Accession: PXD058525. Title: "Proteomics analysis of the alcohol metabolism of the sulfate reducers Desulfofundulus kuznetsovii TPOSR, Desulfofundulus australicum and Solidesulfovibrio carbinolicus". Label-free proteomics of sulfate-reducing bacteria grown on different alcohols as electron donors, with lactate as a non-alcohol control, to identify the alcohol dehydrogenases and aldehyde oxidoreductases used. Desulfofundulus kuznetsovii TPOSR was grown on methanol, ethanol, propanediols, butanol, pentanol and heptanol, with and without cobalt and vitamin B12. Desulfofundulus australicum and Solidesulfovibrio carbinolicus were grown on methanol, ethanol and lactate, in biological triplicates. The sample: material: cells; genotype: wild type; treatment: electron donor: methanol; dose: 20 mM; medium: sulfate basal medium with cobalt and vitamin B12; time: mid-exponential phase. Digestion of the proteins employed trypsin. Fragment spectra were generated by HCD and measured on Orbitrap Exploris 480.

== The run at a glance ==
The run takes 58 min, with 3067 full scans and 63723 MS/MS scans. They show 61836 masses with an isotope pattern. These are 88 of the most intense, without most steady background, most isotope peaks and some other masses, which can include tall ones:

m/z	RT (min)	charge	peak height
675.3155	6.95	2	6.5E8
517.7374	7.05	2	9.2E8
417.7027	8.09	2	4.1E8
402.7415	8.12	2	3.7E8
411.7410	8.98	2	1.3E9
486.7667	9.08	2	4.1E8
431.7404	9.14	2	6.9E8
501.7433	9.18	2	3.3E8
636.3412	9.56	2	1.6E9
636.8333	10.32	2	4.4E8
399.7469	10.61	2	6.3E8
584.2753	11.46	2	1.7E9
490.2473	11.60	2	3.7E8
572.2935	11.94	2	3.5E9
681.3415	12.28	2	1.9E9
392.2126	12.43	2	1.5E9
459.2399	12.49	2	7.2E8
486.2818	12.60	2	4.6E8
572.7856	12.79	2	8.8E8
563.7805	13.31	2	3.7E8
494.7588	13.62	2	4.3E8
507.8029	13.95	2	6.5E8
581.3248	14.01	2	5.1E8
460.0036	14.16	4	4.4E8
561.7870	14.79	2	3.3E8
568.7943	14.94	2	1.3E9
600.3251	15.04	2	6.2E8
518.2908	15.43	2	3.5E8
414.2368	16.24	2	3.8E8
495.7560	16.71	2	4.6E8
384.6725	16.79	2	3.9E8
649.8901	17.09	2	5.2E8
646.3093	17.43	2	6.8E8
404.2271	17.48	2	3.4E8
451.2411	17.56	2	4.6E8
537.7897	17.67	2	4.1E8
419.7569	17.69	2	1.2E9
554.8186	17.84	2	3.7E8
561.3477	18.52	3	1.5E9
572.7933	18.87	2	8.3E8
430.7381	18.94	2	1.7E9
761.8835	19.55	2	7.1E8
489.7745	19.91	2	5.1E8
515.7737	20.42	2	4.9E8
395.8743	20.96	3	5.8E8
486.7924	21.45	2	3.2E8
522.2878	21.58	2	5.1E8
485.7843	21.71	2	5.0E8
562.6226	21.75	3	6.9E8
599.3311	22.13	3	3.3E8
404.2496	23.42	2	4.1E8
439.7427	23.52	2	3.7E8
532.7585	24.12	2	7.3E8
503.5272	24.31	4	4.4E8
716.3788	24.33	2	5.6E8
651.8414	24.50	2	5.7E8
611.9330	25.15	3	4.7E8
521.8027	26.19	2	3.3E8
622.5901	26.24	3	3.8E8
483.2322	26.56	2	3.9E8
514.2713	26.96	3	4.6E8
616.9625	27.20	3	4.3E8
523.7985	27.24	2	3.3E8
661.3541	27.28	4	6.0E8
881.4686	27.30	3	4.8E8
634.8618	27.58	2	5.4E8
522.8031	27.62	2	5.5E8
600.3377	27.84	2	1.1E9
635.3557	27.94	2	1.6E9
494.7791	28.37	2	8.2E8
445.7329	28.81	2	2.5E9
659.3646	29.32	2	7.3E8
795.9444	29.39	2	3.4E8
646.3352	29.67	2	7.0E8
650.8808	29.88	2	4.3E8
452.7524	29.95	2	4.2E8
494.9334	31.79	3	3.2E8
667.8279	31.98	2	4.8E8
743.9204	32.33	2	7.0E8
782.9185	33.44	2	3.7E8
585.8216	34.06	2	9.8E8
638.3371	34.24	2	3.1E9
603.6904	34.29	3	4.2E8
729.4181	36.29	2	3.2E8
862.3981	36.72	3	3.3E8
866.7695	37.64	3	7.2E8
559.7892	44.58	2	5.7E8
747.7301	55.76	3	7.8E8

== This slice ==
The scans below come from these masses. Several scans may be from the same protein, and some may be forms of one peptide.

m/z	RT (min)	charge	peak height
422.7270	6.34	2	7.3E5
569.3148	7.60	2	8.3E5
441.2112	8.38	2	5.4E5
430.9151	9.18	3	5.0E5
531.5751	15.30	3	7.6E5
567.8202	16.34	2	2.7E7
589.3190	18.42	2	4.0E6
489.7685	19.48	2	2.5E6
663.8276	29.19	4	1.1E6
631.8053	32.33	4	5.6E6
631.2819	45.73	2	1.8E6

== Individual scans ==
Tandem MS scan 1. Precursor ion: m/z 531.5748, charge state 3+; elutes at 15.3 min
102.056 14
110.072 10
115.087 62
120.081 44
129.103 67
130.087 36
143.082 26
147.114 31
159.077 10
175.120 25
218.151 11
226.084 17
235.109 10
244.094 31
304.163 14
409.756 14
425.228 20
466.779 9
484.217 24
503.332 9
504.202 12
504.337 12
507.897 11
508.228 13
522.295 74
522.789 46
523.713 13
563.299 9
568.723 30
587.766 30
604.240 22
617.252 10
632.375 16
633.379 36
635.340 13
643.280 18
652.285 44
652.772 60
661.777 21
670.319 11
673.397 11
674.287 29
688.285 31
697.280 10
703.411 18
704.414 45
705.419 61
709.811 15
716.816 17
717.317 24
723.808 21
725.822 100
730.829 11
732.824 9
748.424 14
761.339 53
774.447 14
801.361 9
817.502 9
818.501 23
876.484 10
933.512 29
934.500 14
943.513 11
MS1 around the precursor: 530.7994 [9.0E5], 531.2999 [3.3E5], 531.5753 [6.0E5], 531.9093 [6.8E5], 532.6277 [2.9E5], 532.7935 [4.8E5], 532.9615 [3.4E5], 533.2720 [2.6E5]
Call: AAFEAAHAAEEAPAAK + a calcium ion in place of two protons (+37.947 Da) (site open) (strong)
Protein: Fumarate hydratase (C3Y92_04755, A0A4P6HYZ6, Solidesulfovibrio carbinolicus)
Ions assigned:
102.056 14 E immonium
110.072 10 H immonium
115.087 62 a2
120.081 44 F immonium
129.103 67 y1-H2O
130.087 36 y1-NH3
143.082 26 b2
147.114 31 y1
159.077 10 unknown
175.120 25 unknown
218.151 11 y2
226.084 17 unknown
235.109 10 unknown
244.094 31 unknown
304.163 14 unknown
409.756 14 unknown
425.228 20 unknown
466.779 9 unknown
484.217 24 y14^3+
503.332 9 unknown
504.202 12 b10^2+
504.337 12 unknown
507.897 11 y15^3+
508.228 13 y15^3+ isotope
522.295 74 unknown
522.789 46 unknown
523.713 13 unknown
563.299 9 unknown
568.723 30 b11^2+
587.766 30 y12^2+
604.240 22 b12^2+
617.252 10 unknown
632.375 16 unknown
633.379 36 unknown
635.340 13 unknown
643.280 18 y13-H2O^2+
652.285 44 y13^2+
652.772 60 b13^2+
661.777 21 unknown
670.319 11 unknown
673.397 11 unknown
674.287 29 unknown
688.285 31 b14^2+
697.280 10 unknown
703.411 18 unknown
704.414 45 unknown
705.419 61 unknown
709.811 15 unknown
716.816 17 y14-H2O^2+
717.317 24 y14-NH3^2+
723.808 21 b15^2+
725.822 100 y14^2+
730.829 11 unknown
732.824 9 unknown
748.424 14 unknown
761.339 53 y15^2+
774.447 14 unknown
801.361 9 unknown
817.502 9 unknown
818.501 23 unknown
876.484 10 unknown
933.512 29 unknown
934.500 14 unknown
943.513 11 unknown

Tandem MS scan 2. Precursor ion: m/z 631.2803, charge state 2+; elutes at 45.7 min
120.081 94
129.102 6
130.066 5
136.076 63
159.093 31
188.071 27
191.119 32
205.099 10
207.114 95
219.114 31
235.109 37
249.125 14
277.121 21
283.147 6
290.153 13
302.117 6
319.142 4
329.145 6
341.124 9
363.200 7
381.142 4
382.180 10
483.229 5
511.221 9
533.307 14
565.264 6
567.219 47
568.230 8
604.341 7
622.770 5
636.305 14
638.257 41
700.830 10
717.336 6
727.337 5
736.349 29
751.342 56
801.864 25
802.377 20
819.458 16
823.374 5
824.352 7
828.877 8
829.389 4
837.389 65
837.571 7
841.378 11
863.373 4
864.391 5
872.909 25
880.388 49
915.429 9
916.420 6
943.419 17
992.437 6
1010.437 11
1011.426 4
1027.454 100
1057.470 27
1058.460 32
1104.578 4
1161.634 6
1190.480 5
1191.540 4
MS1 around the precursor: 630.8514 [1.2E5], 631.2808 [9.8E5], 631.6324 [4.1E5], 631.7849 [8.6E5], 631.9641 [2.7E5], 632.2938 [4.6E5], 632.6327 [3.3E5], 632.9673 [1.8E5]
Call: AYFEIAPENW plus a sodium ion in place of a proton (+21.982 Da), site not determined (strong)
Protein: Rubrerythrin (C3Y92_16245, A0A4P6HN74, Solidesulfovibrio carbinolicus)
Ions assigned:
120.081 94 F immonium
129.102 6 unknown
130.066 5 unknown
136.076 63 Y immonium
159.093 31 W immonium
188.071 27 unknown
191.119 32 unknown
205.099 10 y1
207.114 95 a2
219.114 31 unknown
235.109 37 b2
249.125 14 int(FE-CO)
277.121 21 int(FE)
283.147 6 unknown
290.153 13 unknown
302.117 6 y2-NH3
319.142 4 y2
329.145 6 unknown
341.124 9 unknown
363.200 7 unknown
381.142 4 unknown
382.180 10 b3
483.229 5 a4
511.221 9 b4
533.307 14 unknown
565.264 6 unknown
567.219 47 y4
568.230 8 unknown
604.341 7 unknown
622.770 5 p-NH3^2+
636.305 14 unknown
638.257 41 y5
700.830 10 unknown
717.336 6 unknown
727.337 5 unknown
736.349 29 unknown
751.342 56 y6
801.864 25 unknown
802.377 20 unknown
819.458 16 unknown
823.374 5 unknown
824.352 7 unknown
828.877 8 unknown
829.389 4 unknown
837.389 65 unknown
837.571 7 unknown
841.378 11 unknown
863.373 4 unknown
864.391 5 unknown
872.909 25 unknown
880.388 49 y7
915.429 9 a8
916.420 6 unknown
943.419 17 b8
992.437 6 unknown
1010.437 11 y8-NH3
1011.426 4 unknown
1027.454 100 y8
1057.470 27 b9
1058.460 32 unknown
1104.578 4 unknown
1161.634 6 unknown
1190.480 5 unknown
1191.540 4 unknown

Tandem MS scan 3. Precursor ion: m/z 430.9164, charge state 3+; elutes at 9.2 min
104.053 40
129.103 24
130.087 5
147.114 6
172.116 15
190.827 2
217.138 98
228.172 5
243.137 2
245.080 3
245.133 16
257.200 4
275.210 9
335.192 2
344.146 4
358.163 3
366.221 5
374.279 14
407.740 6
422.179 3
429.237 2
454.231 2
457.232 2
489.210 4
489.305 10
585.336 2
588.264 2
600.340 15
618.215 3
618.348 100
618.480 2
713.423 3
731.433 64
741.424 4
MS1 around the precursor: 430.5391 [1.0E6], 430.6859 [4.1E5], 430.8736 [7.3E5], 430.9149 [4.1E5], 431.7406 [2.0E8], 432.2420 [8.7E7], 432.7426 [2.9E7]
Call: RRYAALADNIK (strong)
Protein: Rubrerythrin (C3Y92_16245, A0A4P6HN74, Solidesulfovibrio carbinolicus)
Ions assigned:
104.053 40 unknown
129.103 24 y1-H2O
130.087 5 y1-NH3
147.114 6 y1
172.116 15 unknown
190.827 2 unknown
217.138 98 unknown
228.172 5 unknown
243.137 2 unknown
245.080 3 unknown
245.133 16 y4^2+
257.200 4 unknown
275.210 9 unknown
335.192 2 unknown
344.146 4 unknown
358.163 3 unknown
366.221 5 b6^2+
374.279 14 unknown
407.740 6 unknown
422.179 3 unknown
429.237 2 unknown
454.231 2 unknown
457.232 2 unknown
489.210 4 unknown
489.305 10 unknown
585.336 2 unknown
588.264 2 unknown
600.340 15 b5-H2O
618.215 3 unknown
618.348 100 b5
618.480 2 unknown
713.423 3 b6-H2O
731.433 64 b6
741.424 4 unknown

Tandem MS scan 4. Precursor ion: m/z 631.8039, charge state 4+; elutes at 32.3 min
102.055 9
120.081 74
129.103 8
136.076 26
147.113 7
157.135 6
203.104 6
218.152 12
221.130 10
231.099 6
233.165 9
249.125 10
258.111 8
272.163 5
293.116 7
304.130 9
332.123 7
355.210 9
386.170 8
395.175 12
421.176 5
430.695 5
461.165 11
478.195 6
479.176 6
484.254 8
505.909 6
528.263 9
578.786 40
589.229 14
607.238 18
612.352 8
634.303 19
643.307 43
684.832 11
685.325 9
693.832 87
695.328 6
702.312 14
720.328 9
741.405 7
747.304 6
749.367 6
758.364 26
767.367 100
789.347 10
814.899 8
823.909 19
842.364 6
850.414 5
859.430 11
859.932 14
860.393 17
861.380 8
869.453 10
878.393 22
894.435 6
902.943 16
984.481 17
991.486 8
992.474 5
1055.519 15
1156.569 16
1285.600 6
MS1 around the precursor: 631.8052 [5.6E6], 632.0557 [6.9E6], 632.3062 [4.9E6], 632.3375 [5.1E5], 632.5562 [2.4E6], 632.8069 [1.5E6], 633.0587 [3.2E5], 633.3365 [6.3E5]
Call: EGYEQISAIFTETADQEKEHAK (very strong)
Protein: Rubrerythrin (C3Y92_16245, A0A4P6HN74, Solidesulfovibrio carbinolicus)
Ions assigned:
102.055 9 a1
120.081 74 F immonium
129.103 8 y1-H2O
136.076 26 Y immonium
147.113 7 y1
157.135 6 unknown
203.104 6 int(TE-CO)
218.152 12 y2
221.130 10 int(FT-CO)
231.099 6 int(TE)
233.165 9 unknown
249.125 10 int(FT)
258.111 8 int(EQ)
272.163 5 int(ISA)
293.116 7 int(YE)
304.130 9 unknown
332.123 7 b3-H2O
355.210 9 y3
386.170 8 unknown
395.175 12 unknown
421.176 5 int(YEQ)
430.695 5 unknown
461.165 11 b4-H2O
478.195 6 int(GYEQ)
479.176 6 b4
484.254 8 y4
505.909 6 unknown
528.263 9 y9^2+
578.786 40 y10^2+
589.229 14 b5-H2O
607.238 18 b5
612.352 8 y5
634.303 19 y11-H2O^2+
643.307 43 y11^2+
684.832 11 y12-H2O^2+
685.325 9 y12-NH3^2+
693.832 87 y12^2+
695.328 6 unknown
702.312 14 b6-H2O
720.328 9 b6
741.405 7 unknown
747.304 6 unknown
749.367 6 unknown
758.364 26 y13-H2O^2+
767.367 100 y13^2+
789.347 10 b7-H2O
814.899 8 y14-H2O^2+
823.909 19 y14^2+
842.364 6 unknown
850.414 5 y15-H2O^2+
859.430 11 y15^2+
859.932 14 y15^2+ isotope
860.393 17 b8-H2O
861.380 8 unknown
869.453 10 y7
878.393 22 b8
894.435 6 y16-NH3^2+
902.943 16 y16^2+
984.481 17 y8
991.486 8 b9
992.474 5 unknown
1055.519 15 y9
1156.569 16 y10
1285.600 6 y11

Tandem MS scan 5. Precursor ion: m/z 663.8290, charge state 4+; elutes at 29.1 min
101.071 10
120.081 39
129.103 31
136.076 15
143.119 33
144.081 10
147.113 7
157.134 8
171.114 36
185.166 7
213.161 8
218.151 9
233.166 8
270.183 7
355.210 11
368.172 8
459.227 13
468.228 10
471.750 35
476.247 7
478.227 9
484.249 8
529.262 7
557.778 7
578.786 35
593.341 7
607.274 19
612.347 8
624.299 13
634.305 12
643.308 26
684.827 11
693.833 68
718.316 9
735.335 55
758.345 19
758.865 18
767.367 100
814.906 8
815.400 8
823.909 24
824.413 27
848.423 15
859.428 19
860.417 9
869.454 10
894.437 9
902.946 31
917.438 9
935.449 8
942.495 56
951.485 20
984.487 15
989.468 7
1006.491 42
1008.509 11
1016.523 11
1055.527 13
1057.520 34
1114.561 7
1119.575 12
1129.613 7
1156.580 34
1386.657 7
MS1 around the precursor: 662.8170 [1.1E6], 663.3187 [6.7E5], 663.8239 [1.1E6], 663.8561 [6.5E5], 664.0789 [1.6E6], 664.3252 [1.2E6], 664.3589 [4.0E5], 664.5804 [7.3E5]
Against scan 4, this peptide measures about 128.10 Da heavier. The peaks in common include that scan's y9, y10^2+, y11^2+, y12^2+, y13^2+, y14^2+, y15^2+ and y16^2+. Moved by the same mass: scan 4's b4 to 607.274 (b5 here), b5 to 735.335 (b6 here), b6 to 848.423 (b7 here), b8 to 1006.491 (b9 here), b9 to 1119.575 (b10 here).
Call: KEGYEQISAIFTETADQEKEHAK (very strong)
Protein: Rubrerythrin (C3Y92_16245, A0A4P6HN74, Solidesulfovibrio carbinolicus)
Ions assigned:
101.071 10 Q immonium
120.081 39 F immonium
129.103 31 y1-H2O
136.076 15 Y immonium
143.119 33 unknown
144.081 10 unknown
147.113 7 y1
157.134 8 unknown
171.114 36 unknown
185.166 7 unknown
213.161 8 unknown
218.151 9 y2
233.166 8 unknown
270.183 7 unknown
355.210 11 y3
368.172 8 b6^2+
459.227 13 b8-H2O^2+
468.228 10 b8^2+
471.750 35 unknown
476.247 7 unknown
478.227 9 b4
484.249 8 y4
529.262 7 unknown
557.778 7 unknown
578.786 35 y10^2+
593.341 7 unknown
607.274 19 b5
612.347 8 y5
624.299 13 unknown
634.305 12 y11-H2O^2+
643.308 26 y11^2+
684.827 11 y12-H2O^2+
693.833 68 y12^2+
718.316 9 b6-NH3
735.335 55 b6
758.345 19 unknown
758.865 18 unknown
767.367 100 y13^2+
814.906 8 y14-H2O^2+
815.400 8 y14-NH3^2+
823.909 24 y14^2+
824.413 27 y14^2+ isotope
848.423 15 b7
859.428 19 y15^2+
860.417 9 unknown
869.454 10 y7
894.437 9 y16-NH3^2+
902.946 31 y16^2+
917.438 9 b8-H2O
935.449 8 b8
942.495 56 unknown
951.485 20 unknown
984.487 15 y8
989.468 7 b9-NH3
1006.491 42 b9
1008.509 11 unknown
1016.523 11 unknown
1055.527 13 y9
1057.520 34 unknown
1114.561 7 unknown
1119.575 12 b10
1129.613 7 unknown
1156.580 34 unknown
1386.657 7 y12

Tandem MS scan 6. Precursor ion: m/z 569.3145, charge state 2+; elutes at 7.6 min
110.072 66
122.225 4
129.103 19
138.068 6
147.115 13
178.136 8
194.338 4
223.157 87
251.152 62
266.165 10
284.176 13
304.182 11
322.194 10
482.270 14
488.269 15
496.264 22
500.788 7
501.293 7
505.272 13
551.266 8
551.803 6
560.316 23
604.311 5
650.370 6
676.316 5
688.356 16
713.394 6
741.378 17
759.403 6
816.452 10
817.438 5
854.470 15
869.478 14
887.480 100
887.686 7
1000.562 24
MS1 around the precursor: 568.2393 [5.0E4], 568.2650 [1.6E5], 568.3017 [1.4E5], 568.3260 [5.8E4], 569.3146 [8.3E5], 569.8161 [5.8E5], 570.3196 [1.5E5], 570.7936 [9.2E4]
Call: HIAKAEGFHK (very strong)
Protein: Rubrerythrin (C3Y92_16245, A0A4P6HN74, Solidesulfovibrio carbinolicus)
Ions assigned:
110.072 66 H immonium
122.225 4 unknown
129.103 19 y1-H2O
138.068 6 unknown
147.115 13 y1
178.136 8 unknown
194.338 4 unknown
223.157 87 a2
251.152 62 b2
266.165 10 y2-H2O
284.176 13 y2
304.182 11 b3-H2O
322.194 10 b3
482.270 14 unknown
488.269 15 y4
496.264 22 b9^2+
500.788 7 y9^2+
501.293 7 y9^2+ isotope
505.272 13 unknown
551.266 8 unknown
551.803 6 unknown
560.316 23 p-H2O^2+
604.311 5 unknown
650.370 6 b6
676.316 5 unknown
688.356 16 y6
713.394 6 unknown
741.378 17 unknown
759.403 6 unknown
816.452 10 y7
817.438 5 unknown
854.470 15 b8
869.478 14 y8-H2O
887.480 100 y8
887.686 7 unknown
1000.562 24 y9

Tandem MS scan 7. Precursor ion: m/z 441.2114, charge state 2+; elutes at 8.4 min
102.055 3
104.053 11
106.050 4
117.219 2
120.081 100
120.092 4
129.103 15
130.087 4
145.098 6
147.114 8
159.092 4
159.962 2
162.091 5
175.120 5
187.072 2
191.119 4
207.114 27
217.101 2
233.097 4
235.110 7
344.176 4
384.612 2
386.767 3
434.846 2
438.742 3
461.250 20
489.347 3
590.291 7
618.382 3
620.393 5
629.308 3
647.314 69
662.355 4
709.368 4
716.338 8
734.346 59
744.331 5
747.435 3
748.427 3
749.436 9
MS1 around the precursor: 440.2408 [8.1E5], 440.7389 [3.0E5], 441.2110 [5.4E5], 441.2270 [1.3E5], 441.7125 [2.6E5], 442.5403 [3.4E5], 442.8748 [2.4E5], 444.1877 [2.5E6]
Call: FSGESQAR (very strong)
Protein: Rubrerythrin (C3Y92_16245, A0A4P6HN74, Solidesulfovibrio carbinolicus)
Ions assigned:
102.055 3 E immonium
104.053 11 unknown
106.050 4 unknown
117.219 2 unknown
120.081 100 F immonium
120.092 4 unknown
129.103 15 unknown
130.087 4 unknown
145.098 6 unknown
147.114 8 unknown
159.092 4 unknown
159.962 2 unknown
162.091 5 unknown
175.120 5 y1
187.072 2 int(GE)
191.119 4 unknown
207.114 27 a2
217.101 2 b2-H2O
233.097 4 unknown
235.110 7 b2
344.176 4 unknown
384.612 2 unknown
386.767 3 unknown
434.846 2 unknown
438.742 3 unknown
461.250 20 y4
489.347 3 unknown
590.291 7 y5
618.382 3 unknown
620.393 5 unknown
629.308 3 y6-H2O
647.314 69 y6
662.355 4 unknown
709.368 4 unknown
716.338 8 y7-H2O
734.346 59 y7
744.331 5 unknown
747.435 3 unknown
748.427 3 unknown
749.436 9 unknown

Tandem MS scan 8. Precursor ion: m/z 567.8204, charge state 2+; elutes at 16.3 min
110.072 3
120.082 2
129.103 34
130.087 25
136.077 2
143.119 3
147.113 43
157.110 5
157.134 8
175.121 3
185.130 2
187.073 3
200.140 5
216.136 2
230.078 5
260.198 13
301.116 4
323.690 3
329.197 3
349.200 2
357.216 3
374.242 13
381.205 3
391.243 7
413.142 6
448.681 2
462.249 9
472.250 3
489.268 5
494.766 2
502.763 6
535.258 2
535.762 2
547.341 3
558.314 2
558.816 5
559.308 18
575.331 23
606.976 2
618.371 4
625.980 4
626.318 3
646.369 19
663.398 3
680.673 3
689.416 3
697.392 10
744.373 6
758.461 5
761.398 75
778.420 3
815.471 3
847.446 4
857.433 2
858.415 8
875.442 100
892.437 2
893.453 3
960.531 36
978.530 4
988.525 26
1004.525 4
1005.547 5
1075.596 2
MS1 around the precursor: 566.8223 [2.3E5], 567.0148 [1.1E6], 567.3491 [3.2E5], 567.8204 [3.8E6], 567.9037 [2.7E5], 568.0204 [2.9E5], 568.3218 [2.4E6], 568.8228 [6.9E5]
Relative to scan 3, the neutral mass is about 156.10 Da lighter. The peaks in common include that scan's y1. Shifted by that mass: scan 3's b5 to 462.249 (b4 here), b6 to 575.331 (b5 here).
Call: RYAALADNIK (very strong)
Protein: Rubrerythrin (C3Y92_16245, A0A4P6HN74, Solidesulfovibrio carbinolicus)
Ions assigned:
110.072 3 unknown
120.082 2 unknown
129.103 34 y1-H2O
130.087 25 y1-NH3
136.077 2 Y immonium
143.119 3 unknown
147.113 43 y1
157.110 5 unknown
157.134 8 int(AL-CO)
175.121 3 unknown
185.130 2 int(AL)
187.073 3 int(AD)
200.140 5 unknown
216.136 2 unknown
230.078 5 int(DN)
260.198 13 y2
301.116 4 int(ADN)
323.690 3 b6^2+
329.197 3 unknown
349.200 2 unknown
357.216 3 y3-NH3
374.242 13 y3
381.205 3 b7^2+
391.243 7 unknown
413.142 6 unknown
448.681 2 unknown
462.249 9 b4
472.250 3 unknown
489.268 5 y4
494.766 2 b9^2+
502.763 6 unknown
535.258 2 unknown
535.762 2 unknown
547.341 3 a5
558.314 2 unknown
558.816 5 p-H2O^2+
559.308 18 p-NH3^2+
575.331 23 b5
606.976 2 unknown
618.371 4 a6
625.980 4 unknown
626.318 3 unknown
646.369 19 b6
663.398 3 unknown
680.673 3 unknown
689.416 3 unknown
697.392 10 unknown
744.373 6 b7-NH3
758.461 5 unknown
761.398 75 b7
778.420 3 unknown
815.471 3 y8
847.446 4 a8
857.433 2 b8-H2O
858.415 8 b8-NH3
875.442 100 b8
892.437 2 unknown
893.453 3 unknown
960.531 36 a9
978.530 4 y9
988.525 26 b9
1004.525 4 unknown
1005.547 5 unknown
1075.596 2 unknown

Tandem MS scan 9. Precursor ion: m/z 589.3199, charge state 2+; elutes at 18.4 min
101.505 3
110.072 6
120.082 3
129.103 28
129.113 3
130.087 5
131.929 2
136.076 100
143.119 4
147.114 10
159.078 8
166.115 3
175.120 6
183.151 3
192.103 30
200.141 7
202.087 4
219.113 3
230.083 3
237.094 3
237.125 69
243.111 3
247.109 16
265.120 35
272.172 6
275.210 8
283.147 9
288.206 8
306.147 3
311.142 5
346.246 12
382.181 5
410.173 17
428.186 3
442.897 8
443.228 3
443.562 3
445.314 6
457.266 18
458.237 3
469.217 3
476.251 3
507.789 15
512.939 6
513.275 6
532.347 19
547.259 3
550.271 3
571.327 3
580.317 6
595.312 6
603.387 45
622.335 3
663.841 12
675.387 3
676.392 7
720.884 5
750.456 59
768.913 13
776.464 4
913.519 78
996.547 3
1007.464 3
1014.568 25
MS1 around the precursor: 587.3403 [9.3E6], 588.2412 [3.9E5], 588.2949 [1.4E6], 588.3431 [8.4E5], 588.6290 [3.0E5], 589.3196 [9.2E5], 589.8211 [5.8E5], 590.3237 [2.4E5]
Call: YTYFASVAKK (very strong)
Protein: Rubrerythrin (C3Y92_16245, A0A4P6HN74, Solidesulfovibrio carbinolicus)
Ions assigned:
101.505 3 unknown
110.072 6 unknown
120.082 3 F immonium
129.103 28 y1-H2O
129.113 3 unknown
130.087 5 y1-NH3
131.929 2 unknown
136.076 100 Y immonium
143.119 4 unknown
147.114 10 y1
159.078 8 int(AS)
166.115 3 unknown
175.120 6 unknown
183.151 3 unknown
192.103 30 unknown
200.141 7 int(AK)
202.087 4 unknown
219.113 3 int(FA)
230.083 3 unknown
237.094 3 unknown
237.125 69 a2
243.111 3 unknown
247.109 16 b2-H2O
265.120 35 b2
272.172 6 unknown
275.210 8 y2
283.147 9 int(YF-CO)
288.206 8 unknown
306.147 3 int(FAS)
311.142 5 int(YF)
346.246 12 y3
382.181 5 int(YFA)
410.173 17 b3-H2O
428.186 3 b3
442.897 8 unknown
443.228 3 unknown
443.562 3 unknown
445.314 6 y4
457.266 18 y8^2+
458.237 3 unknown
469.217 3 unknown
476.251 3 unknown
507.789 15 y9^2+
512.939 6 unknown
513.275 6 unknown
532.347 19 y5
547.259 3 unknown
550.271 3 unknown
571.327 3 unknown
580.317 6 p-H2O^2+
595.312 6 unknown
603.387 45 y6
622.335 3 unknown
663.841 12 unknown
675.387 3 unknown
676.392 7 unknown
720.884 5 unknown
750.456 59 y7
768.913 13 unknown
776.464 4 unknown
913.519 78 y8
996.547 3 y9-H2O
1007.464 3 unknown
1014.568 25 y9

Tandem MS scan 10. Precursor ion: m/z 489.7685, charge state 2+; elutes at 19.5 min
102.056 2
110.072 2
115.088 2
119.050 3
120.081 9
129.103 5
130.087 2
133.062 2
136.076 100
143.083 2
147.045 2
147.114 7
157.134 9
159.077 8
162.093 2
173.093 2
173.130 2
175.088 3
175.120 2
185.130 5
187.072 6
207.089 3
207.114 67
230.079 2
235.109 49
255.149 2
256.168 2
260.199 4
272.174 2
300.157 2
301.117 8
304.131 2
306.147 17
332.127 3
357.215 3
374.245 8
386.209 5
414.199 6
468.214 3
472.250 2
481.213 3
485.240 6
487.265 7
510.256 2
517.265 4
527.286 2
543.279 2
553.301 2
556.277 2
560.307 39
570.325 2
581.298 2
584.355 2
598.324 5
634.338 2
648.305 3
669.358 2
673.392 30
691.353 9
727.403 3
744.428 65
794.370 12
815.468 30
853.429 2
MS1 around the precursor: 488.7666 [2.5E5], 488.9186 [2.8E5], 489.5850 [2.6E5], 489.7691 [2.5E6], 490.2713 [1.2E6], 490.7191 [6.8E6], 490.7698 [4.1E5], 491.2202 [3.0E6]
Relative to scan 8, this peptide measures about 156.10 Da lighter. Recurring here: that scan's y1, y2, y3 and y8. Moved by the same mass: that scan's b4 to 306.147 (b3 here).
Call: YAALADNIK (very strong)
Protein: Rubrerythrin (C3Y92_16245, A0A4P6HN74, Solidesulfovibrio carbinolicus)
Ions assigned:
102.056 2 unknown
110.072 2 unknown
115.088 2 int(AA-CO)
119.050 3 unknown
120.081 9 unknown
129.103 5 y1-H2O
130.087 2 y1-NH3
133.062 2 unknown
136.076 100 Y immonium
143.083 2 int(AA)
147.045 2 unknown
147.114 7 y1
157.134 9 int(AL-CO)
159.077 8 int(AD-CO)
162.093 2 unknown
173.093 2 unknown
173.130 2 unknown
175.088 3 unknown
175.120 2 unknown
185.130 5 int(AL)
187.072 6 int(AD)
207.089 3 unknown
207.114 67 a2
230.079 2 int(DN)
235.109 49 b2
255.149 2 unknown
256.168 2 int(AAL)
260.199 4 y2
272.174 2 unknown
300.157 2 int(LAD)
301.117 8 int(ADN)
304.131 2 unknown
306.147 17 b3
332.127 3 unknown
357.215 3 y3-NH3
374.245 8 y3
386.209 5 unknown
414.199 6 int(LADN)
468.214 3 unknown
472.250 2 unknown
481.213 3 unknown
485.240 6 unknown
487.265 7 unknown
510.256 2 unknown
517.265 4 unknown
527.286 2 unknown
543.279 2 y5-NH3
553.301 2 unknown
556.277 2 unknown
560.307 39 y5
570.325 2 unknown
581.298 2 unknown
584.355 2 unknown
598.324 5 unknown
634.338 2 unknown
648.305 3 unknown
669.358 2 unknown
673.392 30 y6
691.353 9 unknown
727.403 3 y7-NH3
744.428 65 y7
794.370 12 unknown
815.468 30 y8
853.429 2 unknown

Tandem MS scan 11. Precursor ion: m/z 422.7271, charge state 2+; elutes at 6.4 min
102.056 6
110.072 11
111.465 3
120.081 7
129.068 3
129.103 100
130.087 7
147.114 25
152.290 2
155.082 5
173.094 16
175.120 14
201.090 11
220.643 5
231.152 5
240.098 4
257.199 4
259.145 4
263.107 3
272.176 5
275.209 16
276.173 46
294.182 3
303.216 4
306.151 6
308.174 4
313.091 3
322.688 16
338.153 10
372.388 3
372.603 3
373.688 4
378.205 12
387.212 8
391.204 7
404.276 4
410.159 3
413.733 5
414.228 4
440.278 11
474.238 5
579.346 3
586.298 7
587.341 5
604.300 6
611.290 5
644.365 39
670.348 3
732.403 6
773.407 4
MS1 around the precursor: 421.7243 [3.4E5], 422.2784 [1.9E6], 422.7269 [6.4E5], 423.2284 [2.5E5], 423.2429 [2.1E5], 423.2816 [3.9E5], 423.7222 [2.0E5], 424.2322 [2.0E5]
Call: AEGFHKR (strong)
Protein: Rubrerythrin (C3Y92_16245, A0A4P6HN74, Solidesulfovibrio carbinolicus)
Ions assigned:
102.056 6 E immonium
110.072 11 H immonium
111.465 3 unknown
120.081 7 F immonium
129.068 3 unknown
129.103 100 unknown
130.087 7 unknown
147.114 25 unknown
152.290 2 unknown
155.082 5 unknown
173.094 16 a2
175.120 14 y1
201.090 11 b2
220.643 5 unknown
231.152 5 unknown
240.098 4 b3-H2O
257.199 4 unknown
259.145 4 unknown
263.107 3 unknown
272.176 5 unknown
275.209 16 unknown
276.173 46 unknown
294.182 3 y4^2+
303.216 4 y2
306.151 6 unknown
308.174 4 unknown
313.091 3 unknown
322.688 16 y5^2+
338.153 10 unknown
372.388 3 unknown
372.603 3 unknown
373.688 4 unknown
378.205 12 y6-H2O^2+
387.212 8 y6^2+
391.204 7 unknown
404.276 4 unknown
410.159 3 unknown
413.733 5 unknown
414.228 4 unknown
440.278 11 y3
474.238 5 unknown
579.346 3 unknown
586.298 7 unknown
587.341 5 y4
604.300 6 unknown
611.290 5 unknown
644.365 39 y5
670.348 3 b6
732.403 6 unknown
773.407 4 y6

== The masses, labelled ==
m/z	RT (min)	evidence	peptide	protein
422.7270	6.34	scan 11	AEGFHKR	Rubrerythrin (A0A4P6HN74)
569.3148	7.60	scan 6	HIAKAEGFHK	Rubrerythrin (A0A4P6HN74)
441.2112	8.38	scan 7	FSGESQAR	Rubrerythrin (A0A4P6HN74)
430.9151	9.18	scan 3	RRYAALADNIK	Rubrerythrin (A0A4P6HN74)
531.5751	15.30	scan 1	AAFEAAHAAEEAPAAK, carrying a calcium ion in place of two protons (+37.947 Da) at an undetermined site	Fumarate hydratase (A0A4P6HYZ6)
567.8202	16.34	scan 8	RYAALADNIK	Rubrerythrin (A0A4P6HN74)
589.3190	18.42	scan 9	YTYFASVAKK	Rubrerythrin (A0A4P6HN74)
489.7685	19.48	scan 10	YAALADNIK	Rubrerythrin (A0A4P6HN74)
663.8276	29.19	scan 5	KEGYEQISAIFTETADQEKEHAK	Rubrerythrin (A0A4P6HN74)
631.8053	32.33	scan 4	EGYEQISAIFTETADQEKEHAK	Rubrerythrin (A0A4P6HN74)
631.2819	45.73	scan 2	AYFEIAPENW with a sodium ion in place of a proton (+21.982 Da) (unlocalised)	Rubrerythrin (A0A4P6HN74)

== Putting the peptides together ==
- Scans 2, 3, 4, 5, 6, 7, 8, 9, 10 and 11: 10 peptides of Rubrerythrin (C3Y92_16245, A0A4P6HN74, Solidesulfovibrio carbinolicus). These scans cover residues 17-24, 27-58, 123-143 and 182-191 of its 191 residues.